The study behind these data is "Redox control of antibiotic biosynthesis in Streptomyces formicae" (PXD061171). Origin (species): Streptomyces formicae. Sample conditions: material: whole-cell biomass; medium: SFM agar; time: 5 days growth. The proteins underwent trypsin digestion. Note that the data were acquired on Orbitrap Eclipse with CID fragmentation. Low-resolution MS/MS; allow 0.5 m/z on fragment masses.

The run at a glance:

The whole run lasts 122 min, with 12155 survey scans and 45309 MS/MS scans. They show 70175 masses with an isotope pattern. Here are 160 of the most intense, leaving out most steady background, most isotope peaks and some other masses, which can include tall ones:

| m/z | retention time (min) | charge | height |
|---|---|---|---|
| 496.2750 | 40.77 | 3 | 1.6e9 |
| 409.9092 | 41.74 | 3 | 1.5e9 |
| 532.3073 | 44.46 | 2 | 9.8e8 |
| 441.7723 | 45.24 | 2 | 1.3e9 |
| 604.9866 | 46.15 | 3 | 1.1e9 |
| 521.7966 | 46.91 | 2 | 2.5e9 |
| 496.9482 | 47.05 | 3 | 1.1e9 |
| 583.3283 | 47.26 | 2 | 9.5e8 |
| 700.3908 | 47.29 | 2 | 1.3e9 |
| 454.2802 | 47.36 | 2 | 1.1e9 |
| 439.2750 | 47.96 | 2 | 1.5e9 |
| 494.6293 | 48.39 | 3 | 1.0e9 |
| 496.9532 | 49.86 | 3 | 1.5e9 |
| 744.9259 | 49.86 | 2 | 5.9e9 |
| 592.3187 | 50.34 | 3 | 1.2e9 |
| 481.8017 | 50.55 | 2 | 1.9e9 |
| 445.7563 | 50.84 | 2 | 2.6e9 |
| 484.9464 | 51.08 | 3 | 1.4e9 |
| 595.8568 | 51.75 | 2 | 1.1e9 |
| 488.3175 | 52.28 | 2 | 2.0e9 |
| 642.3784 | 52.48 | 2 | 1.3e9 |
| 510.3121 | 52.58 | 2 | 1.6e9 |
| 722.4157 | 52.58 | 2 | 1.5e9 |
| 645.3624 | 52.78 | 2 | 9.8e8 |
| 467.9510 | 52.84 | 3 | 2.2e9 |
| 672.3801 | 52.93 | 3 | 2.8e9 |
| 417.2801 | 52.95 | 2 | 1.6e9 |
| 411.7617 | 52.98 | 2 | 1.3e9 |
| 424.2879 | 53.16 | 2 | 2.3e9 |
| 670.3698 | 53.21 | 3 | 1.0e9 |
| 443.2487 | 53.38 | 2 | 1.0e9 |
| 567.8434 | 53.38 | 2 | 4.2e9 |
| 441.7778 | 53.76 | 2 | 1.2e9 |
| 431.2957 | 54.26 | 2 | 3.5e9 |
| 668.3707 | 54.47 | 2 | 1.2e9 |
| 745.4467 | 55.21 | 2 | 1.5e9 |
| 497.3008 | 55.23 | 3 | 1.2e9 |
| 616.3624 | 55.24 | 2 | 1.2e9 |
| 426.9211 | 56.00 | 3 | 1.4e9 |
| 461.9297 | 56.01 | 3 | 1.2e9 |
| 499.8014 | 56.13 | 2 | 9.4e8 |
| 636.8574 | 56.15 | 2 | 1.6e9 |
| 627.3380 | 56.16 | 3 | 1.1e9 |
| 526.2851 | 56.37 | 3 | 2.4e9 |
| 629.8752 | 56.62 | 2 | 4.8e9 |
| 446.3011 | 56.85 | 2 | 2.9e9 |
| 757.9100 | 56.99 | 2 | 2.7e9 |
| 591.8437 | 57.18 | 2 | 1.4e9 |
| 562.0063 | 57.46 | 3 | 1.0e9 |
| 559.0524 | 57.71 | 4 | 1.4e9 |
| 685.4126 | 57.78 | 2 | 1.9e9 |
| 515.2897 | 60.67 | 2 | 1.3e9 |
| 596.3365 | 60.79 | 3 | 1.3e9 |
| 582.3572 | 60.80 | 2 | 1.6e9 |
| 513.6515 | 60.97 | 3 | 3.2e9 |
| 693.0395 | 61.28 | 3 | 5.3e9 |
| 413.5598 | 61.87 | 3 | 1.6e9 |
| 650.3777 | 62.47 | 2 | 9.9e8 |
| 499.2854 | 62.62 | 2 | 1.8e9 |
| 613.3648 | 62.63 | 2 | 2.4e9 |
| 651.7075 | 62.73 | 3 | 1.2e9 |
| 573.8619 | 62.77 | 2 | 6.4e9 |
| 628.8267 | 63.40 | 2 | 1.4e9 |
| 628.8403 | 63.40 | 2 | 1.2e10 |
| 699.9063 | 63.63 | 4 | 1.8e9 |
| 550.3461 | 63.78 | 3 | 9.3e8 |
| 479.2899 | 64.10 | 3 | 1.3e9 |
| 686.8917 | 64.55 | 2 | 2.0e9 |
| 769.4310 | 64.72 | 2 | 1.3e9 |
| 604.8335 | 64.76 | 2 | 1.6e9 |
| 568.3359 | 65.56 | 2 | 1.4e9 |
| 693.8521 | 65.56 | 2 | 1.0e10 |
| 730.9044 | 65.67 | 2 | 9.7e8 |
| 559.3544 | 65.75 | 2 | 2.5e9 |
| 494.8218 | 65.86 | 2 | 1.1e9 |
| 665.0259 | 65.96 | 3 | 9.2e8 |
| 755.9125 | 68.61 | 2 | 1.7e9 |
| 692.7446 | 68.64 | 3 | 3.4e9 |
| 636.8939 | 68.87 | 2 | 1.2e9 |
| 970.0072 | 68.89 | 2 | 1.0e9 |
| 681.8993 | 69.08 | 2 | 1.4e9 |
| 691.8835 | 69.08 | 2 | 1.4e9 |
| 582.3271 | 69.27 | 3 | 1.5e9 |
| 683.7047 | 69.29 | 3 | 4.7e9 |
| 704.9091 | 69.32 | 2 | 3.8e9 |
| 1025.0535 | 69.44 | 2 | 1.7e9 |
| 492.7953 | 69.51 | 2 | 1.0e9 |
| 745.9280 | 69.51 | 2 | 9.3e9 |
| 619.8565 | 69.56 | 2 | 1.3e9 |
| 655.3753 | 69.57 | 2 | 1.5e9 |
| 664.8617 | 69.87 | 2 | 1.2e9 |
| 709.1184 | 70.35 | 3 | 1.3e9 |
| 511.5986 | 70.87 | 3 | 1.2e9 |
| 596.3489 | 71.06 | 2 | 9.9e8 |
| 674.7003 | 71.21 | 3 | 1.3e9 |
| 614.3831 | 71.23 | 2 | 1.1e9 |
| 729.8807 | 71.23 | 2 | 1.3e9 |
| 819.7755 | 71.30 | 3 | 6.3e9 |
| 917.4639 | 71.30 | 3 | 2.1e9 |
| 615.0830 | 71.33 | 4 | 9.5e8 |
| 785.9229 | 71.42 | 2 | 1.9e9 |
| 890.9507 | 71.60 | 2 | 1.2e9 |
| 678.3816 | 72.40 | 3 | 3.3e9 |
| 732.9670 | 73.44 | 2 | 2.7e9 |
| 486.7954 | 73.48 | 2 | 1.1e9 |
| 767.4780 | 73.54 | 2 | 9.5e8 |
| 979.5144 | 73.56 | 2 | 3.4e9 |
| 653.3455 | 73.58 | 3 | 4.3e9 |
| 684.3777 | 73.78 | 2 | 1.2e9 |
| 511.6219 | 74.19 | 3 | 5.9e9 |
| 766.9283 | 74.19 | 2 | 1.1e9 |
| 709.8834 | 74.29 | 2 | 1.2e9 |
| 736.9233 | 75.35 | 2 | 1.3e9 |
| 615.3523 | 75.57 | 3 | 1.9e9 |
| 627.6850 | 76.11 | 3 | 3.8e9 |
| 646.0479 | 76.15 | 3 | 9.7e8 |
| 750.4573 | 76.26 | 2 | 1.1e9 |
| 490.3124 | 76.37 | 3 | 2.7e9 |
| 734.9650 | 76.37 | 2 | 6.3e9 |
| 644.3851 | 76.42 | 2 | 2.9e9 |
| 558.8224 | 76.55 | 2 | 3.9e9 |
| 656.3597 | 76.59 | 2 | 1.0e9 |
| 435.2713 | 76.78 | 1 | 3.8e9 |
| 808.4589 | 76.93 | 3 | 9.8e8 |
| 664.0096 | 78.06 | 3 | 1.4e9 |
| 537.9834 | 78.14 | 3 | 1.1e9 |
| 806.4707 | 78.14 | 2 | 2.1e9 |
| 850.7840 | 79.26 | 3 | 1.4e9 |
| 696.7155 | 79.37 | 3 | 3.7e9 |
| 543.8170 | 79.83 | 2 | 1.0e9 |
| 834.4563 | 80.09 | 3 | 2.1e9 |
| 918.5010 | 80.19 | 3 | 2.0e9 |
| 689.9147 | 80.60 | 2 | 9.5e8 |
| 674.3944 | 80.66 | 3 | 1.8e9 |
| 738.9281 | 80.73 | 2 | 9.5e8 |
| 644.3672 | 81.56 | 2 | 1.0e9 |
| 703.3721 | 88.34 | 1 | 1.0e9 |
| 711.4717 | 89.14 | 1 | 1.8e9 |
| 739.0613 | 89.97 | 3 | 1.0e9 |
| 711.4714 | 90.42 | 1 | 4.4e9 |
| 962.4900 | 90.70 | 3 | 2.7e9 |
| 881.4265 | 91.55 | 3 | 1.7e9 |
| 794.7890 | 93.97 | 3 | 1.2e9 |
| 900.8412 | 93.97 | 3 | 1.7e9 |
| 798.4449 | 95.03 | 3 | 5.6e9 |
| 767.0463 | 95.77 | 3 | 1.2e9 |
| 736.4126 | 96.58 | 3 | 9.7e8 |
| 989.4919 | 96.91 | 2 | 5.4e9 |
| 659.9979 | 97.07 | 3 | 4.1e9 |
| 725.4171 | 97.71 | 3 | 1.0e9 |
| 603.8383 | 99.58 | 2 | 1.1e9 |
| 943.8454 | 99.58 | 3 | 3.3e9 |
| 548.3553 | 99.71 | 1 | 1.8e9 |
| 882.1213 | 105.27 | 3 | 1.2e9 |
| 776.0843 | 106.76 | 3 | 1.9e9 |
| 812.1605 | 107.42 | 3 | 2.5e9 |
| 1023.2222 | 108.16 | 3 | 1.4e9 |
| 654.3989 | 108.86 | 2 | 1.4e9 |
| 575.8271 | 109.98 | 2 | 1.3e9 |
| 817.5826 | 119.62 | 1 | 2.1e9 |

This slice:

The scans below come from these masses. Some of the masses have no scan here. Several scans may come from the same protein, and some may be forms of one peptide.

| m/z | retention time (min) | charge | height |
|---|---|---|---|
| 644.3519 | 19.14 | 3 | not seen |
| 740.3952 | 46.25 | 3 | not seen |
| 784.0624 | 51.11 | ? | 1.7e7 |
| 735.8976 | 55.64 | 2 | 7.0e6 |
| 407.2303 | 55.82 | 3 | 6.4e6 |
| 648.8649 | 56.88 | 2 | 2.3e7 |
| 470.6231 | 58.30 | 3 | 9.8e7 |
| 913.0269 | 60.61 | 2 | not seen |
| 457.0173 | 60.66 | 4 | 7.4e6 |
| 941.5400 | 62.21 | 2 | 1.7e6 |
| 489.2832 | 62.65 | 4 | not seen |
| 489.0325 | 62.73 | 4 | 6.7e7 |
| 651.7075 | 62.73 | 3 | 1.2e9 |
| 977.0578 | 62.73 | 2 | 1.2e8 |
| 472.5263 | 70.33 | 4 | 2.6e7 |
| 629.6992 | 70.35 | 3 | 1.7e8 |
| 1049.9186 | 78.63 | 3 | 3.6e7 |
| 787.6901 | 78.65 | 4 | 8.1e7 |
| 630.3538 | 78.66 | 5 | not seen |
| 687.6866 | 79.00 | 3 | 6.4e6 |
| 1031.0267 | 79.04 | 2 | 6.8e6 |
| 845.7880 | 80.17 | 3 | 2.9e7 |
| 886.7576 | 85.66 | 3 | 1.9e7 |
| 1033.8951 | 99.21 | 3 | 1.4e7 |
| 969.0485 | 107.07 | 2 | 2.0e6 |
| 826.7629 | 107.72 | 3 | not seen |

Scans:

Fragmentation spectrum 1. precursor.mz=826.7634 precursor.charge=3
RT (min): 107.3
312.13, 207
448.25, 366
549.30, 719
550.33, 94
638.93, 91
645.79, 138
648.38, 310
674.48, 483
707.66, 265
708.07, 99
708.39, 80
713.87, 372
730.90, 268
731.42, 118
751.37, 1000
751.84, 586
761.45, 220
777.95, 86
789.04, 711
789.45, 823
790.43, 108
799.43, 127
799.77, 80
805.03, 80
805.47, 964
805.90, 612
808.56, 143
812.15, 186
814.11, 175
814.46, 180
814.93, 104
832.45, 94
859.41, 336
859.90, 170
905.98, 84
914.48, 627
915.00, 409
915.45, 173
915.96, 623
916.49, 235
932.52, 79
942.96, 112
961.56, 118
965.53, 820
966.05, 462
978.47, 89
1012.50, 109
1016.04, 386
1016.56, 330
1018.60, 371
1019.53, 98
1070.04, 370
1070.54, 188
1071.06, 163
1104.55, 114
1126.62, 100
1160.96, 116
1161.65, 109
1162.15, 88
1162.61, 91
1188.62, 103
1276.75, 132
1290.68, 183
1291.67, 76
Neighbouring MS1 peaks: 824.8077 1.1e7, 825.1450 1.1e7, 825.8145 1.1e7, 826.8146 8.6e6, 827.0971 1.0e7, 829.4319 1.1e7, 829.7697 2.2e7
Likeliest peptide: (+304.21)-GWIEAADGWGLGEALVTC(+57.02)LR, very strong, 99%
Source protein: Uroporphyrinogen-III synthase / response regulator (KY5_3114c, A0A291Q926)
Ions assigned:
* 448.25 = y3
* 549.30 = y4
* 648.38 = y5
* 761.45 = y6
* 832.45 = y7
* 961.56 = y8
* 1018.60 = y9
* 1188.62 = y11
* 932.52 = b6
* 1104.55 = b8
* 1290.68 = b9
* 674.48 = b10^2
* 730.90 = b11^2
* 859.41 = b14^2
* 915.96 = b15^2
* 965.53 = b16^2
* 1016.04 = b17^2
* 814.46 = y7-H2O
* 914.48 = b6-H2O
* 550.33 = y4 M+1
* 1019.53 = y9 M+1
* 1291.67 = b9 M+1

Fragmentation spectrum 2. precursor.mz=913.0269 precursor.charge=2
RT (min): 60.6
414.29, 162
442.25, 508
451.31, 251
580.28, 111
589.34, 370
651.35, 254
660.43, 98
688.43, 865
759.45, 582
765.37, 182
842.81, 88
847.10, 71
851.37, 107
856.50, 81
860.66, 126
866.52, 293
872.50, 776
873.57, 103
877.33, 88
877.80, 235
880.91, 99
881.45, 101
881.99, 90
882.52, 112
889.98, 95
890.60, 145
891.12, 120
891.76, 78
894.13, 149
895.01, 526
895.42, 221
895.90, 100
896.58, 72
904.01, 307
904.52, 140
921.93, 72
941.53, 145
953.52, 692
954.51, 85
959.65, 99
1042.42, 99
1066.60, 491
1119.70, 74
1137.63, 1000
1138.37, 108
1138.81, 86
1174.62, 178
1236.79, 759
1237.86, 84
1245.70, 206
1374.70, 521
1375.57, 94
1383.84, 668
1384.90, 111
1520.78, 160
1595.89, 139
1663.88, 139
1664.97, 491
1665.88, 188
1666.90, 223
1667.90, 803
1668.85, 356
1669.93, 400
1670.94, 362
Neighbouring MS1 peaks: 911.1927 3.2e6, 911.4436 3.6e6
Likeliest peptide: (+304.21)-HFVALSTNAEK(+304.21), very strong, 99%
Source protein: Glucose-6-phosphate isomerase (pgi, A0A291Q622)
Ions assigned:
* 451.31 = y1
* 580.28 = y2
* 651.35 = y3
* 765.37 = y4
* 866.52 = y5
* 953.52 = y6
* 1066.60 = y7
* 1137.63 = y8
* 1236.79 = y9
* 1383.84 = y10
* 442.25 = b1
* 589.34 = b2
* 688.43 = b3
* 759.45 = b4
* 872.50 = b5
* 959.65 = b6
* 1174.62 = b8
* 1245.70 = b9
* 1374.70 = b10
* 1119.70 = y8-H2O
* 941.53 = b6-H2O
* 414.29 = a1
* 660.43 = a3
* 904.01 = precursor-H2O^2
* 873.57 = b5 M+1
* 954.51 = y6 M+1
* 1237.86 = y9 M+1
* 1375.57 = b10 M+1
* 1384.90 = y10 M+1

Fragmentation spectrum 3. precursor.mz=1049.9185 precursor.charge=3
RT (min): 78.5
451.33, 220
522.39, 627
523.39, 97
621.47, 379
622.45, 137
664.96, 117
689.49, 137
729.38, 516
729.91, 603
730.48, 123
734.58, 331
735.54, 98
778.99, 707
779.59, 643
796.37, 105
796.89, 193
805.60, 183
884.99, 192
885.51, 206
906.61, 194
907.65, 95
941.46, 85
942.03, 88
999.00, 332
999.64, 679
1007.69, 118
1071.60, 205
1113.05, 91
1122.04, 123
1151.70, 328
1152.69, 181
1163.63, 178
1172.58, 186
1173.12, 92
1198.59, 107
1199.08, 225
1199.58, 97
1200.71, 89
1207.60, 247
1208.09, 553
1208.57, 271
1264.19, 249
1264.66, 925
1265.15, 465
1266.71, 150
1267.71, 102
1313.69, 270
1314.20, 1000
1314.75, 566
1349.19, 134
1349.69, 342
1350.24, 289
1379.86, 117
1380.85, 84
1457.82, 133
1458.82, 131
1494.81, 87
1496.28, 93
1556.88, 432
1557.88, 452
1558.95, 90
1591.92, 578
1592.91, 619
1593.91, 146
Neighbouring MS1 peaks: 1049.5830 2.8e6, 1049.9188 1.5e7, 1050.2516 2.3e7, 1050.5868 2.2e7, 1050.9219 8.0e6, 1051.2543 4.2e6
Likeliest peptide: (+304.21)-RVEPALTEGAEVPDLDGSTTALVAK(+304.21), very strong, 99%
Source protein: Glucose-6-phosphate isomerase (pgi, A0A291Q622)
Ions assigned:
* 451.33 = y1
* 522.39 = y2
* 621.47 = y3
* 734.58 = y4
* 805.60 = y5
* 906.61 = y6
* 1007.69 = y7
* 1151.70 = y9
* 1266.71 = y10
* 1379.86 = y11
* 1494.81 = y12
* 1591.92 = y13
* 796.89 = y13^2
* 689.49 = b3
* 664.96 = b10^2
* 1457.82 = b11
* 729.38 = b11^2
* 1556.88 = b12
* 778.99 = b12^2
* 884.99 = b14^2
* 941.46 = b15^2
* 999.00 = b16^2
* 1122.04 = b19^2
* 1208.09 = b21^2
* 1264.66 = b22^2
* 1314.20 = b23^2
* 1349.69 = b24^2
* 1172.58 = b20^2 or y21-H2O^2
* 523.39 = y2 M+1
* 622.45 = y3 M+1
* 735.54 = y4 M+1
* 907.65 = y6 M+1
* 1152.69 = y9 M+1
* 1267.71 = y10 M+1
* 1380.85 = y11 M+1
* 1458.82 = b11 M+1
* 1557.88 = b12 M+1
* 1592.91 = y13 M+1

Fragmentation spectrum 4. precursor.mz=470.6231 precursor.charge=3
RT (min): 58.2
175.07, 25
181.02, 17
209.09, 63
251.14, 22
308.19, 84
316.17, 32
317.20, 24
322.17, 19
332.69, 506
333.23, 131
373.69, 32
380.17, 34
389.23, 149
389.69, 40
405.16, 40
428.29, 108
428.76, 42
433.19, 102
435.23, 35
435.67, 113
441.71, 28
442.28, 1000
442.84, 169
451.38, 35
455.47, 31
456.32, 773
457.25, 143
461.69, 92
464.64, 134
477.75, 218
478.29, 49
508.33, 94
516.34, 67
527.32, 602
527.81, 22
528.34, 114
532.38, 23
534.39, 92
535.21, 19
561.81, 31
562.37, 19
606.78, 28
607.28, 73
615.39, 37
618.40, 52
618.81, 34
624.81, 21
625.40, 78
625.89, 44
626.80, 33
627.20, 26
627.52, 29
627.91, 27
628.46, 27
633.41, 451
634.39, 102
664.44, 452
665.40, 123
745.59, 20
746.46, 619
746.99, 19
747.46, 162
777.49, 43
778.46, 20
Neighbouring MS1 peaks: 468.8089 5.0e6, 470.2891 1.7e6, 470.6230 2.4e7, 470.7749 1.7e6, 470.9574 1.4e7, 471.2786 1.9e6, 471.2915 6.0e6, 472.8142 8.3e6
Likeliest peptide: (+304.21)-GATVLHAPALR, very strong, 99%
Source protein: Uroporphyrinogen-III synthase / response regulator (KY5_3114c, A0A291Q926)
Ions assigned:
* 175.07 = y1
* 456.32 = y4
* 527.32 = y5
* 664.44 = y6
* 332.69 = y6^2
* 777.49 = y7
* 389.23 = y7^2
* 534.39 = b3
* 633.41 = b4
* 746.46 = b5
* 442.28 = b6^2
* 477.75 = b7^2
* 561.81 = b9^2
* 618.40 = b10^2
* 615.39 = b4-H2O
* 433.19 = b2 or b6-H2O^2
* 464.64 = precursor-H2O^3
* 457.25 = y4 M+1
* 535.21 = b3 M+1
* 634.39 = b4 M+1
* 665.40 = y6 M+1
* 778.46 = y7 M+1

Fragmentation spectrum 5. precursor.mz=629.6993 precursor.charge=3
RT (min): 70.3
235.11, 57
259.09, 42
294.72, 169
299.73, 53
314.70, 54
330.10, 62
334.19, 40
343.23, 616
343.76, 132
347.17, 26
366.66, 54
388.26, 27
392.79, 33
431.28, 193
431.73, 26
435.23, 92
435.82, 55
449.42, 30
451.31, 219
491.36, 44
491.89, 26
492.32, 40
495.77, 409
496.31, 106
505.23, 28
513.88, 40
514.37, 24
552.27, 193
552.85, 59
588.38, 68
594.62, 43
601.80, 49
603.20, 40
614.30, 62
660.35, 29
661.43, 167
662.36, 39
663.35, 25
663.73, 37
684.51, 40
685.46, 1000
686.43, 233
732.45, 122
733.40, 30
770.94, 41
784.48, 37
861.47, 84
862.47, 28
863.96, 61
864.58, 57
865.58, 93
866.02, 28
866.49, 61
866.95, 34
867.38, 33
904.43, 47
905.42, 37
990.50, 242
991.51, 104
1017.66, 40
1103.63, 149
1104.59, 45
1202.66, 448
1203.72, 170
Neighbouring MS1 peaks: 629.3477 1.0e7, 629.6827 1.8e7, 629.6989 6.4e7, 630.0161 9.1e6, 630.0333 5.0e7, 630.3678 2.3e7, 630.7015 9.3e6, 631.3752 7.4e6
Likeliest peptide: (+304.21)-AEGVAEELVPHK(+304.21), very strong, 99%
Source protein: Glucose-6-phosphate isomerase (pgi, A0A291Q622)
Ions assigned:
* 451.31 = y1
* 588.38 = y2
* 294.72 = y2^2
* 685.46 = y3
* 784.48 = y4
* 392.79 = y4^2
* 449.42 = y5^2
* 513.88 = y6^2
* 661.43 = b4
* 732.45 = b5
* 861.47 = b6
* 431.28 = b6^2
* 990.50 = b7
* 495.77 = b7^2
* 1103.63 = b8
* 552.27 = b8^2
* 1202.66 = b9
* 601.80 = b9^2
* 343.23 = y6^3 or y3^2
* 662.36 = b4 M+1
* 686.43 = y3 M+1
* 733.40 = b5 M+1
* 862.47 = b6 M+1
* 991.51 = b7 M+1
* 1104.59 = b8 M+1
* 1203.72 = b9 M+1

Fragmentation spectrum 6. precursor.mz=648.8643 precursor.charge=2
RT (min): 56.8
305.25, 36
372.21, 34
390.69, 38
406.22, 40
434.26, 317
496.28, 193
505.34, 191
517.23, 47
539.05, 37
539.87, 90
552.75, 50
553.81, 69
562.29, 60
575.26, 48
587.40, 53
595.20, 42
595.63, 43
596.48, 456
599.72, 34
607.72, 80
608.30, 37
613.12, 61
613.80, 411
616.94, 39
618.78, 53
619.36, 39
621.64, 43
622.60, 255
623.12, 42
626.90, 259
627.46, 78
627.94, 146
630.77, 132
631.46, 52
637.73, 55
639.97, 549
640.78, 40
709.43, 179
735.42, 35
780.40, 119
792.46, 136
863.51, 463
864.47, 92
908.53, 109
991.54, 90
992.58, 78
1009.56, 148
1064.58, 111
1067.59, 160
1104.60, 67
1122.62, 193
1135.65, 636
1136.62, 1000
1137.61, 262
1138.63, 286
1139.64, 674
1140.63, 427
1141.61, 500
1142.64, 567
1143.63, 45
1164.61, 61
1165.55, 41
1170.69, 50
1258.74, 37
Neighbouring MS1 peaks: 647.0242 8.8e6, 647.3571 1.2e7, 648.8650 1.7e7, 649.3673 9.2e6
Likeliest peptide: (+304.21)-EAGFAQTIR, very strong, 99%
Source protein: Secreted subtilisin-like protease (KY5_1732, A0A291Q4P7)
Ions assigned:
* 735.42 = y6
* 792.46 = y7
* 863.51 = y8
* 434.26 = b1
* 505.34 = b2
* 562.29 = b3
* 709.43 = b4
* 780.40 = b5
* 908.53 = b6
* 1009.56 = b7
* 1122.62 = b8
* 372.21 = y3-NH3
* 991.54 = b7-H2O
* 1104.60 = b8-H2O
* 406.22 = a1
* 639.97 = precursor-H2O^2
* 864.47 = y8 M+1

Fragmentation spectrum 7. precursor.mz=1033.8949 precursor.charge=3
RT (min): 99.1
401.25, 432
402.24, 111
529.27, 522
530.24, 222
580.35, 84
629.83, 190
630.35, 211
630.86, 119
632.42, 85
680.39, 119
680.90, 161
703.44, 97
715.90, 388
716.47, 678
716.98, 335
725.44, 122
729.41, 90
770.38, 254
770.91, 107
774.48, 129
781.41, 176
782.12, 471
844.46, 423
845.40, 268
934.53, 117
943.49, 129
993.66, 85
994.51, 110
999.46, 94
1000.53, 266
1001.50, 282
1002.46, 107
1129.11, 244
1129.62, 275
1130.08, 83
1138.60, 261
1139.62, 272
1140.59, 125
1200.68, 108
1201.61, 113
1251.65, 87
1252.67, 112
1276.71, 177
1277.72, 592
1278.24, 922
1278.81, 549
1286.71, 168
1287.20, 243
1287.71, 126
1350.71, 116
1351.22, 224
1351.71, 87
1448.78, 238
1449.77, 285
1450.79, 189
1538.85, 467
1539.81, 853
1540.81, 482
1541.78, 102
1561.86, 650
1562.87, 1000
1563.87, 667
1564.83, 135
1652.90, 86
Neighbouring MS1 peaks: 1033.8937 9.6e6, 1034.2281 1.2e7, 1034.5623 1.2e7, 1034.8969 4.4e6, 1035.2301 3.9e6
Likeliest peptide: (+304.21)-DVLAAC(+57.02)VGSVTALPLQSLGVDTVQPER, very strong, 99%
Source protein: Uroporphyrinogen-III synthase / response regulator (KY5_3114c, A0A291Q926)
Ions assigned:
* 401.25 = y3
* 529.27 = y4
* 729.41 = y6
* 844.46 = y7
* 943.49 = y8
* 1000.53 = y9
* 1200.68 = y11
* 1538.85 = y14
* 770.38 = y14^2
* 632.42 = b3
* 703.44 = b4
* 774.48 = b5
* 934.53 = b6
* 1276.71 = b10
* 1448.78 = b12
* 1561.86 = b13
* 781.41 = b13^2
* 1129.11 = b20^2
* 1350.71 = b24^2
* 402.24 = y3 M+1
* 530.24 = y4 M+1
* 845.40 = y7 M+1

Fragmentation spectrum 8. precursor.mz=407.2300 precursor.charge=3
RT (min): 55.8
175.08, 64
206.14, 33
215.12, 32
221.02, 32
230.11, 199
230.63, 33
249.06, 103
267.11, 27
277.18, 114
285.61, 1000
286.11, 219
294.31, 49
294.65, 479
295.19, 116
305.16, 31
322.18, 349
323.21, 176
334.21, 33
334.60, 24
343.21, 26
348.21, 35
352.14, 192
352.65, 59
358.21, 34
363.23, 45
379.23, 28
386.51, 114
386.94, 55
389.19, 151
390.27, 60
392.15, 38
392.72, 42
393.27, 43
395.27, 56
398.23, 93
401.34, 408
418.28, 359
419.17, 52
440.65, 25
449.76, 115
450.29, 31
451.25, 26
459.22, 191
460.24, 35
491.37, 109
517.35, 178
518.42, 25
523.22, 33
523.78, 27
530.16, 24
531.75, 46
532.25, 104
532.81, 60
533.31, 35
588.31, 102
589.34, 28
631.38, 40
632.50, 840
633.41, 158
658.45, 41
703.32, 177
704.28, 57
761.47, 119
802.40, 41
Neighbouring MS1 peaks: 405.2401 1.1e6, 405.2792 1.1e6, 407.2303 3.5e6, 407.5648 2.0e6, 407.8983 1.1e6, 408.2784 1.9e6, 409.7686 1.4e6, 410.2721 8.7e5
Likeliest peptide: (+304.21)-LVDEHFR, very strong, 99%
Source protein: Glucose-6-phosphate isomerase (pgi, A0A291Q622)
Ions assigned:
* 175.08 = y1
* 322.18 = y2
* 459.22 = y3
* 230.11 = y3^2
* 588.31 = y4
* 294.65 = y4^2
* 703.32 = y5
* 352.14 = y5^2
* 802.40 = y6
* 418.28 = b1
* 517.35 = b2
* 632.50 = b3
* 761.47 = b4
* 449.76 = b5^2
* 305.16 = y2-NH3
* 285.61 = y4-H2O^2
* 401.34 = precursor-H2O^3
* 419.17 = b1 M+1
* 460.24 = y3 M+1
* 518.42 = b2 M+1
* 589.34 = y4 M+1
* 633.41 = b3 M+1
* 704.28 = y5 M+1

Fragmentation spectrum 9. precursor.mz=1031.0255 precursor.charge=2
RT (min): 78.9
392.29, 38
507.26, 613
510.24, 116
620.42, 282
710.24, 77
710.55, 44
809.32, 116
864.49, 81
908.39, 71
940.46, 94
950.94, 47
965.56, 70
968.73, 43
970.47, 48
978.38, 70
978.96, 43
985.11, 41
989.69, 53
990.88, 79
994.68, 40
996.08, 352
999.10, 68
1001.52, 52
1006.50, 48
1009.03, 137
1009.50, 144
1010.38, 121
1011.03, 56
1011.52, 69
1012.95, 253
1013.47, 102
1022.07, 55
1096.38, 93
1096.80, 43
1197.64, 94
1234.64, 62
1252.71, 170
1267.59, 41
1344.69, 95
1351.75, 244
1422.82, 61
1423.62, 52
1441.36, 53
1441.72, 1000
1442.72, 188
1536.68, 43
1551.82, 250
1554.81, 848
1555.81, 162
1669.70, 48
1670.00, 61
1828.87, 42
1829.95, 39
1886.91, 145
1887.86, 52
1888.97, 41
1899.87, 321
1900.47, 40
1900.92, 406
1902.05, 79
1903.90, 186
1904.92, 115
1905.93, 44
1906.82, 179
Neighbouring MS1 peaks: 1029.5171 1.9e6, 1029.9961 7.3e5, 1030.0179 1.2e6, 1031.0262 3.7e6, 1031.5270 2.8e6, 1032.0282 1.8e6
Likeliest peptide: (+304.21)-SDLPFTSTVVAEGYDR, very strong, 99%
Source protein: Cupin type-2 domain-containing protein (KY5_0514, A0A291Q1Q9)
Ions assigned:
* 510.24 = y4
* 710.24 = y6
* 809.32 = y7
* 908.39 = y8
* 1009.50 = y9
* 1096.38 = y10
* 1197.64 = y11
* 1344.69 = y12
* 1441.72 = y13
* 1554.81 = y14
* 1669.70 = y15
* 392.29 = b1
* 507.26 = b2
* 620.42 = b3
* 864.49 = b5
* 965.56 = b6
* 1252.71 = b9
* 1351.75 = b10
* 1422.82 = b11
* 1551.82 = b12
* 1886.91 = b15
* 1234.64 = b9-H2O
* 1022.07 = precursor-H2O^2
* 1442.72 = y13 M+1
* 1555.81 = y14 M+1
* 1887.86 = b15 M+1

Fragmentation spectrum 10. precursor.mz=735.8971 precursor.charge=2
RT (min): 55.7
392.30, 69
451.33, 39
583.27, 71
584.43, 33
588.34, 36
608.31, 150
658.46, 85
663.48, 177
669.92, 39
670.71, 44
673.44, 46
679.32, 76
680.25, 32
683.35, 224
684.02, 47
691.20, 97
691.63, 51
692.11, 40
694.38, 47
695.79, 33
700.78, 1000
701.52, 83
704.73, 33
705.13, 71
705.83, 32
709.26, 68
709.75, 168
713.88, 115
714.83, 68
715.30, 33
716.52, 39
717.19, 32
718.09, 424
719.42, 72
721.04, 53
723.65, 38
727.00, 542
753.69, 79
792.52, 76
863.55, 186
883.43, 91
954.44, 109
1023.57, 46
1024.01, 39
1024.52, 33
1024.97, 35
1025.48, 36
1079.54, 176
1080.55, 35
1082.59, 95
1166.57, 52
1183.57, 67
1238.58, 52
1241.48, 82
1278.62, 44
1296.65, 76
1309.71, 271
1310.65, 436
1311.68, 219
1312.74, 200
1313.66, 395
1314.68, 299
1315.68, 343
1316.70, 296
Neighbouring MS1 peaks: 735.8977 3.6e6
Compared with scan 6, the neutral mass is about 174.07 Da heavier. Recurring here: scan 6's y7 and y8. Moved by the same mass: that scan's b1 to 608.31 (b3 here), b2 to 679.32 (b4 here), b4 to 883.43 (b6 here), b5 to 954.44 (b7 here), b6 to 1082.59 (b8 here).
Likeliest peptide: (+304.21)-SSEAGFAQTIR, very strong, 99%
Source protein: Secreted subtilisin-like protease (KY5_1732, A0A291Q4P7)
Ions assigned:
* 588.34 = y5
* 792.52 = y7
* 863.55 = y8
* 1079.54 = y10
* 392.30 = b1
* 608.31 = b3
* 679.32 = b4
* 883.43 = b6
* 954.44 = b7
* 1082.59 = b8
* 1183.57 = b9
* 1296.65 = b10
* 1166.57 = b9-NH3
* 1278.62 = b10-H2O
* 451.33 = a2
* 727.00 = precursor-H2O^2
* 680.25 = b4 M+1
* 1080.55 = y10 M+1

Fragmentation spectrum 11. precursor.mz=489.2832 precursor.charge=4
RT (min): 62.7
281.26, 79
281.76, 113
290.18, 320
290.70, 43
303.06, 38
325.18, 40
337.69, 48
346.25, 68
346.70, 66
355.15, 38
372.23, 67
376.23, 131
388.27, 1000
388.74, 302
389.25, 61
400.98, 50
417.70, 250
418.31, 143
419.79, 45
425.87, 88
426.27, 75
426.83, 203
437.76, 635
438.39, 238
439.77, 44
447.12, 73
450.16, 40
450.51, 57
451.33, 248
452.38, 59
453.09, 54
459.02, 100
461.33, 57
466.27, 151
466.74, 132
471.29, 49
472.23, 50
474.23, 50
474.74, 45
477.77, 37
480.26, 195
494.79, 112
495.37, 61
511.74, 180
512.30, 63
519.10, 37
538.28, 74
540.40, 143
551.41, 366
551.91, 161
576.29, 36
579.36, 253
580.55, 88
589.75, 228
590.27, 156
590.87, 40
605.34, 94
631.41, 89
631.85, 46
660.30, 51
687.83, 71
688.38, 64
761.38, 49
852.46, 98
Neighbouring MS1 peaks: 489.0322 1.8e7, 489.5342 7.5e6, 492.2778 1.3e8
Likeliest peptide: (+304.21)-AASASC(+57.02)LGGVPVQK(+304.21) at M+1, very strong, 99%
Source protein: Secreted subtilisin-like protease (KY5_1732, A0A291Q4P7)
Ions assigned:
* 451.33 = y1
* 579.36 = y2
* 290.18 = y2^2
* 388.27 = y4^2
* 437.76 = y5^2
* 466.27 = y6^2
* 494.79 = y7^2
* 551.41 = y8^2
* 631.41 = y9^2
* 376.23 = b1
* 605.34 = b4
* 852.46 = b6
* 426.83 = b6^2
* 511.74 = b8^2
* 540.40 = b9^2
* 589.75 = b10^2
* 687.83 = b12^2
* 452.38 = y1 M+1
* 580.55 = y2 M+1

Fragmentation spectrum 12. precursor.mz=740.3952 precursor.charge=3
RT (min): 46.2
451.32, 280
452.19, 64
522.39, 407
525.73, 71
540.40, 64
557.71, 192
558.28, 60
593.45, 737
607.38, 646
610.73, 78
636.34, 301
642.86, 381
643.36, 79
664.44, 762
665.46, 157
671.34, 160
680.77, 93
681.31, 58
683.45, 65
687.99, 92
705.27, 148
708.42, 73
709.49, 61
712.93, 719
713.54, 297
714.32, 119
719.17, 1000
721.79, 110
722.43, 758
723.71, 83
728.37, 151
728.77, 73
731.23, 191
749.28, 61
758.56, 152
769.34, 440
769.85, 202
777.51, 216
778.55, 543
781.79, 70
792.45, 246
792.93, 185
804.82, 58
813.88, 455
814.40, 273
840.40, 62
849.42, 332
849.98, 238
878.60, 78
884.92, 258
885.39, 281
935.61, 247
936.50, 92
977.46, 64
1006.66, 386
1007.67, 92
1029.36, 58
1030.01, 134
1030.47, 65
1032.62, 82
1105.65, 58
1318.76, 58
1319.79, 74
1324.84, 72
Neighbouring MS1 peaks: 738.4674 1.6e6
Likeliest peptide: (+304.21)-ESDHGM(+15.99)HVAGTIAAAK(+304.21), very strong, 98%
Source protein: Secreted subtilisin-like protease (KY5_1732, A0A291Q4P7)
Ions assigned:
* 451.32 = y1
* 522.39 = y2
* 593.45 = y3
* 664.44 = y4
* 777.51 = y5
* 878.60 = y6
* 935.61 = y7
* 1006.66 = y8
* 1105.65 = y9
* 792.45 = y13^2
* 636.34 = b3
* 977.46 = b6
* 557.71 = b7^2
* 607.38 = b8^2
* 642.86 = b9^2
* 671.34 = b10^2
* 721.79 = b11^2
* 778.55 = b12^2
* 813.88 = b13^2
* 849.42 = b14^2
* 884.92 = b15^2
* 712.93 = b11-H2O^2
* 840.40 = b14-H2O^2
* 452.19 = y1 M+1
* 665.46 = y4 M+1
* 936.50 = y7 M+1
* 1007.67 = y8 M+1

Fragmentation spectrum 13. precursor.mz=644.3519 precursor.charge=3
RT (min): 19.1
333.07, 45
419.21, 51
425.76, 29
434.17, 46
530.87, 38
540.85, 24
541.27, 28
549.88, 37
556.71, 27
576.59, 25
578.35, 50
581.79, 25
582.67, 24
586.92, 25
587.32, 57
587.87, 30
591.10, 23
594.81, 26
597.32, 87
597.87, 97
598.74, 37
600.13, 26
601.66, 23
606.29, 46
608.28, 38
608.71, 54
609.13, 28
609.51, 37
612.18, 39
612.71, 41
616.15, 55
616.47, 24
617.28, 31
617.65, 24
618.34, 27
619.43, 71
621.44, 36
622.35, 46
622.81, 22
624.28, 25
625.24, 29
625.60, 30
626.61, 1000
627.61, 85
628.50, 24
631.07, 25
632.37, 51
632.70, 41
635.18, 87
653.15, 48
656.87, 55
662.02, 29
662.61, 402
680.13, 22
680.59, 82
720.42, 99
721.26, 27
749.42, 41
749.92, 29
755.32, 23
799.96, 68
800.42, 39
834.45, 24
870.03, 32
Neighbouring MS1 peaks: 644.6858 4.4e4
Likeliest peptide: (+304.21)-TFTTIETITNATSAR, strong, 90%
Source protein: Glucose-6-phosphate isomerase (pgi, A0A291Q622)
Ions assigned:
* 434.17 = y4
* 720.42 = y7
* 597.32 = b8-H2O^2
* 626.61 = a3
* 721.26 = y7 M+1

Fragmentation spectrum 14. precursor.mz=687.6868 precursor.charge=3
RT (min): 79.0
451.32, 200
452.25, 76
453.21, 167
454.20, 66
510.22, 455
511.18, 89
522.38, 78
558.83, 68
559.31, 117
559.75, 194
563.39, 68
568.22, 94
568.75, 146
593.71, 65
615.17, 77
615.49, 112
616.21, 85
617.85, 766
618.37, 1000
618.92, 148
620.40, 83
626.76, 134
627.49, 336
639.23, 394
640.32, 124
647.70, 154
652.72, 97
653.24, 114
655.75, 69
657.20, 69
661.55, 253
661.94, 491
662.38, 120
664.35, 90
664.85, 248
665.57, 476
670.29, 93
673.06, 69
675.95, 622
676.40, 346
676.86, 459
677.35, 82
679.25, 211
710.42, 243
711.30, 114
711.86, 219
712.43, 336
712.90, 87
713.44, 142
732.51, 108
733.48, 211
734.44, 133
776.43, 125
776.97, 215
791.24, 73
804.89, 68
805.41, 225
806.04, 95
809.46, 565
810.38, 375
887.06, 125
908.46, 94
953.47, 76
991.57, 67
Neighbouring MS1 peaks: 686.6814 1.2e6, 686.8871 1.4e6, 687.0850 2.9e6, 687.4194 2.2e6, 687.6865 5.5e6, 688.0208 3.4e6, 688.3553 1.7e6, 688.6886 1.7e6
Same neutral mass as scan 9, at another charge and at about the same time. Recurring here: that scan's b3, y4, y6, y7 and y8.
Likeliest peptide: (+304.21)-SDLPFTSTVVAEGYDR, very strong, 99%
Source protein: Cupin type-2 domain-containing protein (KY5_0514, A0A291Q1Q9)
Ions assigned:
* 453.21 = y3
* 510.22 = y4
* 639.23 = y5
* 710.42 = y6
* 809.46 = y7
* 908.46 = y8
* 673.06 = y12^2
* 620.40 = b3
* 626.76 = b9^2
* 676.40 = b10^2
* 711.86 = b11^2
* 776.43 = b12^2
* 805.41 = b13^2
* 991.57 = y9-H2O
* 617.85 = b9-H2O^2
* 454.20 = y3 M+1
* 511.18 = y4 M+1
* 640.32 = y5 M+1
* 711.30 = y6 M+1
* 810.38 = y7 M+1

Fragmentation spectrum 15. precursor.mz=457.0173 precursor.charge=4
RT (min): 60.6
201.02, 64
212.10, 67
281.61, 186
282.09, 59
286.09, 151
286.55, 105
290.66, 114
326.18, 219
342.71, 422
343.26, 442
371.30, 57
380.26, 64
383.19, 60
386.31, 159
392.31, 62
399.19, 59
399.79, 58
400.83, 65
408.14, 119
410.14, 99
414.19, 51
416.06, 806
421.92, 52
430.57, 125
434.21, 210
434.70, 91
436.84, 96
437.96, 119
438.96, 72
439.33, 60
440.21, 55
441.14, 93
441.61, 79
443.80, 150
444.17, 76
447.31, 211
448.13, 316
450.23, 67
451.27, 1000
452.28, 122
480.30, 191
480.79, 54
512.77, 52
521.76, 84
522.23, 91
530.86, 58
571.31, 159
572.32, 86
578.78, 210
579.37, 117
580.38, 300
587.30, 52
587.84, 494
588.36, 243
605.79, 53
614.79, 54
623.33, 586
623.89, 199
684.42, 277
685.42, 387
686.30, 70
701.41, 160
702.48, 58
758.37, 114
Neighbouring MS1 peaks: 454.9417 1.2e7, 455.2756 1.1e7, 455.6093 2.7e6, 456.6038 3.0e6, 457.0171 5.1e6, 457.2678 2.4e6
Likeliest peptide: (+304.21)-HFVALSTNAEK(+304.21), very strong, 99%
Source protein: Glucose-6-phosphate isomerase (pgi, A0A291Q622)
Ions assigned:
* 451.27 = y1
* 580.38 = y2
* 290.66 = y2^2
* 326.18 = y3^2
* 436.84 = b5^2
* 480.30 = b6^2
* 530.86 = b7^2
* 587.84 = b8^2
* 623.33 = b9^2
* 571.31 = b2-H2O
* 414.19 = a1
* 434.21 = y5^2 or y1-NH3
* 452.28 = y1 M+1

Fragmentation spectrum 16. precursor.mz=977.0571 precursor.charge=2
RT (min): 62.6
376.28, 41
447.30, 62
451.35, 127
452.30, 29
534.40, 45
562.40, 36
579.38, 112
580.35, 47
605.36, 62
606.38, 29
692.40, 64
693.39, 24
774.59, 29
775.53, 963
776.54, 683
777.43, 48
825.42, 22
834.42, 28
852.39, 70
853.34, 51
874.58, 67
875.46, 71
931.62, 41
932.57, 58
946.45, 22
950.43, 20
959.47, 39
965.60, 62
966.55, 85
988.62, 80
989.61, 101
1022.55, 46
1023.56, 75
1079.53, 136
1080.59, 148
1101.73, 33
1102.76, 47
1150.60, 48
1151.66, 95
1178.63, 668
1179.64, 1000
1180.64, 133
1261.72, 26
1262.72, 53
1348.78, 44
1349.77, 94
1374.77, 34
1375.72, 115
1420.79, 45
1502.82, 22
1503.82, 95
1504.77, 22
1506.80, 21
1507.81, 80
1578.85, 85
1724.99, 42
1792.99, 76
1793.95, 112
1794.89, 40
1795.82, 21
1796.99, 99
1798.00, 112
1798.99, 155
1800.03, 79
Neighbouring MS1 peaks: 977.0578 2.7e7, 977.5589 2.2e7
Likeliest peptide: (+304.21)-AASASC(+57.02)LGGVPVQK(+304.21), very strong, 99%
Source protein: Secreted subtilisin-like protease (KY5_1732, A0A291Q4P7)
Ions assigned:
* 451.35 = y1
* 579.38 = y2
* 775.53 = y4
* 874.58 = y5
* 931.62 = y6
* 988.62 = y7
* 1101.73 = y8
* 1261.72 = y9
* 1348.78 = y10
* 1506.80 = y12
* 376.28 = b1
* 447.30 = b2
* 534.40 = b3
* 605.36 = b4
* 692.40 = b5
* 852.39 = b6
* 965.60 = b7
* 1022.55 = b8
* 1079.53 = b9
* 1178.63 = b10
* 1374.77 = b12
* 1502.82 = b13
* 562.40 = y2-NH3
* 834.42 = b6-H2O
* 1150.60 = a10
* 452.30 = y1 M+1
* 580.35 = y2 M+1
* 606.38 = b4 M+1
* 693.39 = b5 M+1

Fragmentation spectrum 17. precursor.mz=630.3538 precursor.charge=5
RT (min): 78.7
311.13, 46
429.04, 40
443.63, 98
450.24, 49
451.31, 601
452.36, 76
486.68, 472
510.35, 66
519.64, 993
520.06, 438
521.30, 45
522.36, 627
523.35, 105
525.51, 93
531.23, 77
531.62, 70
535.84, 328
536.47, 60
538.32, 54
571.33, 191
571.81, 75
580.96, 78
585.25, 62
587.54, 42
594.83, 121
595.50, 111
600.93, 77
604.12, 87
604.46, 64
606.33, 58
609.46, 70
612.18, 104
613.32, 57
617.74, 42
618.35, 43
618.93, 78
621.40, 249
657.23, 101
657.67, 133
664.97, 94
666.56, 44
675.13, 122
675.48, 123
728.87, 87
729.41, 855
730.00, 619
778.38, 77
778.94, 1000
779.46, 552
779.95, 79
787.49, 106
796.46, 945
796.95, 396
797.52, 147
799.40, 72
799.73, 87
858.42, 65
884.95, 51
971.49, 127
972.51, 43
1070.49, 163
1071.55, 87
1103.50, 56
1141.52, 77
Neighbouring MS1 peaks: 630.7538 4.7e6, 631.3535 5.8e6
Same neutral mass as scan 3, at another charge and at about the same time. The peaks in common include scan 3's b10^2, b11^2, b12^2, b14^2, y1, y2, y3 and y13^2.
Likeliest peptide: (+304.21)-RVEPALTEGAEVPDLDGSTTALVAK(+304.21), strong, 90%
Source protein: Glucose-6-phosphate isomerase (pgi, A0A291Q622)
Ions assigned:
* 451.31 = y1
* 522.36 = y2
* 621.40 = y3
* 796.46 = y13^2
* 536.47 = b7^2
* 600.93 = b8^2
* 664.97 = b10^2
* 729.41 = b11^2
* 778.94 = b12^2
* 884.95 = b14^2
* 604.46 = y3-NH3
* 787.49 = y5-H2O or y13-H2O^2
* 452.36 = y1 M+1
* 523.35 = y2 M+1

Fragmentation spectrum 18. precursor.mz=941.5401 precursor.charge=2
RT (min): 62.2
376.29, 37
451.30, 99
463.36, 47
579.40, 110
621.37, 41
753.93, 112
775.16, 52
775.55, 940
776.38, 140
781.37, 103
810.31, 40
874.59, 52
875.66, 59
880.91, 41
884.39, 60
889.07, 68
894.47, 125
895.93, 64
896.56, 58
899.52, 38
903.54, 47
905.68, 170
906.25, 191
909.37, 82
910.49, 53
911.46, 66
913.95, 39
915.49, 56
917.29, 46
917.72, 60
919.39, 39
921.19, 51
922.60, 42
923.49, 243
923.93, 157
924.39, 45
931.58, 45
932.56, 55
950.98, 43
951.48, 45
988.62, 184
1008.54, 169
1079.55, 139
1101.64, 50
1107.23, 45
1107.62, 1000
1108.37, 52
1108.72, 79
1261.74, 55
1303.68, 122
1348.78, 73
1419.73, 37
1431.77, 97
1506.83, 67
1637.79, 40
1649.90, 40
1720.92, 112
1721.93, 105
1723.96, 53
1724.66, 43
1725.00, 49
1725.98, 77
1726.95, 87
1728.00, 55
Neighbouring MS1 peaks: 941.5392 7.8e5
Compared with scan 16, this peptide measures about 71.03 Da lighter. Recurring here: scan 16's y4, y5, y6, y7, y8, y9, y10 and y12. Shifted by that mass: that scan's b3 to 463.36 (b2 here), b5 to 621.37 (b4 here), b6 to 781.37 (b5 here), b7 to 894.47 (b6 here), b8 to 951.48 (b7 here).
Likeliest peptide: (+304.21)-ASASC(+57.02)LGGVPVQK(+304.21), very strong, 99%
Source protein: Secreted subtilisin-like protease (KY5_1732, A0A291Q4P7)
Ions assigned:
* 451.30 = y1
* 579.40 = y2
* 775.55 = y4
* 874.59 = y5
* 931.58 = y6
* 988.62 = y7
* 1101.64 = y8
* 1261.74 = y9
* 1348.78 = y10
* 1419.73 = y11
* 1506.83 = y12
* 753.93 = y12^2
* 376.29 = b1
* 463.36 = b2
* 621.37 = b4
* 781.37 = b5
* 894.47 = b6
* 951.48 = b7
* 1008.54 = b8
* 1107.62 = b9
* 1303.68 = b11
* 1431.77 = b12
* 923.49 = a7
* 1079.55 = a9
* 932.56 = precursor-H2O^2
* 776.38 = y4 M+1

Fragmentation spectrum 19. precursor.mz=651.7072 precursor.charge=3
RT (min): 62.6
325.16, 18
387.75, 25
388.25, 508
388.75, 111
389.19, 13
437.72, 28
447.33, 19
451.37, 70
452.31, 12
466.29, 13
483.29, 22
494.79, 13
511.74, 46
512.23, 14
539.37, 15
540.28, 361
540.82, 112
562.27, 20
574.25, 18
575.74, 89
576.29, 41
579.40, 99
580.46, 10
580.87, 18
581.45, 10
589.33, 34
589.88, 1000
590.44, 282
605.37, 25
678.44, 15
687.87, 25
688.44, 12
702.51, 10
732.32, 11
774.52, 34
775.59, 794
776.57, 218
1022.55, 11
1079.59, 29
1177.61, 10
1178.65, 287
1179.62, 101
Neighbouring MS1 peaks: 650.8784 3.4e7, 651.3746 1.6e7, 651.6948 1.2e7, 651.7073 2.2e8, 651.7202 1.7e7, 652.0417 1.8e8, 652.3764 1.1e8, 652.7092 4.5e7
The same neutral mass as scan 16, at another charge and at about the same time. Recurring here: that scan's b2, b4, b8, b9, b10, y1, y2 and y4.
Likeliest peptide: (+304.21)-AASASC(+57.02)LGGVPVQK(+304.21), very strong, 99%
Source protein: Secreted subtilisin-like protease (KY5_1732, A0A291Q4P7)
Ions assigned:
* 451.37 = y1
* 579.40 = y2
* 775.59 = y4
* 388.25 = y4^2
* 437.72 = y5^2
* 447.33 = b2
* 605.37 = b4
* 483.29 = b7^2
* 1022.55 = b8
* 511.74 = b8^2
* 1079.59 = b9
* 540.28 = b9^2
* 1178.65 = b10
* 589.88 = b10^2
* 687.87 = b12^2
* 452.31 = y1 M+1
* 580.46 = y2 M+1
* 776.57 = y4 M+1
* 1179.62 = b10 M+1

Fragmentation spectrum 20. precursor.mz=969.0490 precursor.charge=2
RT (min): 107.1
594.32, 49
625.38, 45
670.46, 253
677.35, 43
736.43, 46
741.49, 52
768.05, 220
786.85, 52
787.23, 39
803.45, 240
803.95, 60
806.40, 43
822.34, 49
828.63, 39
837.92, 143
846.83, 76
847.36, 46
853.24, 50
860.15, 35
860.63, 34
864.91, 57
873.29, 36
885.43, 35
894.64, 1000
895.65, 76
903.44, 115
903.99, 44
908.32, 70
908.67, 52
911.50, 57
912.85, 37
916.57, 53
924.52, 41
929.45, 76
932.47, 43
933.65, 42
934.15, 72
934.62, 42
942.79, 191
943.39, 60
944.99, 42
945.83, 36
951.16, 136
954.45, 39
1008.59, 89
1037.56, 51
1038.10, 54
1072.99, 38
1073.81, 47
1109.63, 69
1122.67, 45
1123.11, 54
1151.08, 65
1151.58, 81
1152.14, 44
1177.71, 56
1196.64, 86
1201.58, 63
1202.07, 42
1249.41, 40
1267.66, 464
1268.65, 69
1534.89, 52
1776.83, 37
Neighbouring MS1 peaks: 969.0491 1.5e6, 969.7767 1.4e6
Likeliest peptide: (+304.21)-GVDALTFTSAPAVASLL, strong, 90%
Source protein: Uroporphyrinogen-III synthase / response regulator (KY5_3114c, A0A291Q926)
Ions assigned:
* 670.46 = y7
* 741.49 = y8
* 828.63 = y9
* 929.45 = y10
* 1177.71 = y12
* 1008.59 = b7
* 1109.63 = b8
* 1196.64 = b9
* 1267.66 = b10
* 1534.89 = b13
* 911.50 = y10-H2O
* 1268.65 = b10 M+1

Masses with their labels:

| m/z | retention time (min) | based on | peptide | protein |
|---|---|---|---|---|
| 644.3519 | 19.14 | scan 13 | (+304.21)-TFTTIETITNATSAR | pgi |
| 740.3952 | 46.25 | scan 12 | (+304.21)-ESDHGM(+15.99)HVAGTIAAAK(+304.21) | Secreted subtilisin-like protease (A0A291Q4P7) |
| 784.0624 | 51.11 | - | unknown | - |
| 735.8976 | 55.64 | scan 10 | (+304.21)-SSEAGFAQTIR | Secreted subtilisin-like protease (A0A291Q4P7) |
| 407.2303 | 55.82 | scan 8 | (+304.21)-LVDEHFR | pgi |
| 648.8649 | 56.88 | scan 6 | (+304.21)-EAGFAQTIR | Secreted subtilisin-like protease (A0A291Q4P7) |
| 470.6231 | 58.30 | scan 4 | (+304.21)-GATVLHAPALR | Uroporphyrinogen-III synthase / response regulator (A0A291Q926) |
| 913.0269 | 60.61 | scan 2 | (+304.21)-HFVALSTNAEK(+304.21) | pgi |
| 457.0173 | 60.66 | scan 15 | (+304.21)-HFVALSTNAEK(+304.21) | pgi |
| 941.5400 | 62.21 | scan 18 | (+304.21)-ASASC(+57.02)LGGVPVQK(+304.21) | Secreted subtilisin-like protease (A0A291Q4P7) |
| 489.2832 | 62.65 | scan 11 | (+304.21)-AASASC(+57.02)LGGVPVQK(+304.21) at M+1 | Secreted subtilisin-like protease (A0A291Q4P7) |
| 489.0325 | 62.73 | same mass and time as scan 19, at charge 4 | (+304.21)-AASASC(+57.02)LGGVPVQK(+304.21) | Secreted subtilisin-like protease (A0A291Q4P7) |
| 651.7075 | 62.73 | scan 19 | (+304.21)-AASASC(+57.02)LGGVPVQK(+304.21) | Secreted subtilisin-like protease (A0A291Q4P7) |
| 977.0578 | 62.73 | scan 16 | (+304.21)-AASASC(+57.02)LGGVPVQK(+304.21) | Secreted subtilisin-like protease (A0A291Q4P7) |
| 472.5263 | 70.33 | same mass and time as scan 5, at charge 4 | (+304.21)-AEGVAEELVPHK(+304.21) | pgi |
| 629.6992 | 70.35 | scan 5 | (+304.21)-AEGVAEELVPHK(+304.21) | pgi |
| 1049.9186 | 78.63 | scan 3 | (+304.21)-RVEPALTEGAEVPDLDGSTTALVAK(+304.21) | pgi |
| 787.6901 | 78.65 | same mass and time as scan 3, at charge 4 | (+304.21)-RVEPALTEGAEVPDLDGSTTALVAK(+304.21) | pgi |
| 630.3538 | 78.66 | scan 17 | (+304.21)-RVEPALTEGAEVPDLDGSTTALVAK(+304.21) | pgi |
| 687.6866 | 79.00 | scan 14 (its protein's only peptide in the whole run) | (+304.21)-SDLPFTSTVVAEGYDR | Cupin type-2 domain-containing protein (A0A291Q1Q9) (rests on one peptide) |
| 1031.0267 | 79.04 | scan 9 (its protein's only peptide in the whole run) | (+304.21)-SDLPFTSTVVAEGYDR | Cupin type-2 domain-containing protein (A0A291Q1Q9) (rests on one peptide) |
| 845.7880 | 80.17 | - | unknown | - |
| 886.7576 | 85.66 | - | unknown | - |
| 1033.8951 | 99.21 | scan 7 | (+304.21)-DVLAAC(+57.02)VGSVTALPLQSLGVDTVQPER | Uroporphyrinogen-III synthase / response regulator (A0A291Q926) |
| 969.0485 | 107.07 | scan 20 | (+304.21)-GVDALTFTSAPAVASLL | Uroporphyrinogen-III synthase / response regulator (A0A291Q926) |
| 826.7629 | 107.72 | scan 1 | (+304.21)-GWIEAADGWGLGEALVTC(+57.02)LR | Uroporphyrinogen-III synthase / response regulator (A0A291Q926) |

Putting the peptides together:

- Scans 1, 4, 7 and 20: 4 peptides of Uroporphyrinogen-III synthase / response regulator (KY5_3114c, A0A291Q926). These scans cover residues 41-51, 86-105, 204-220 and 239-265 of its 386 residues.
- Scans 2, 3, 5, 8, 13, 15 and 17: 5 peptides of Glucose-6-phosphate isomerase (pgi, A0A291Q622). These scans cover residues 212-226, 243-253, 303-309, 450-461 and 519-543 of its 550 residues.
- Scans 6, 10, 11, 12, 16, 18 and 19: 5 peptides of Secreted subtilisin-like protease (KY5_1732, A0A291Q4P7). These scans cover residues 101-111, 208-221 and 231-246 of its 520 residues.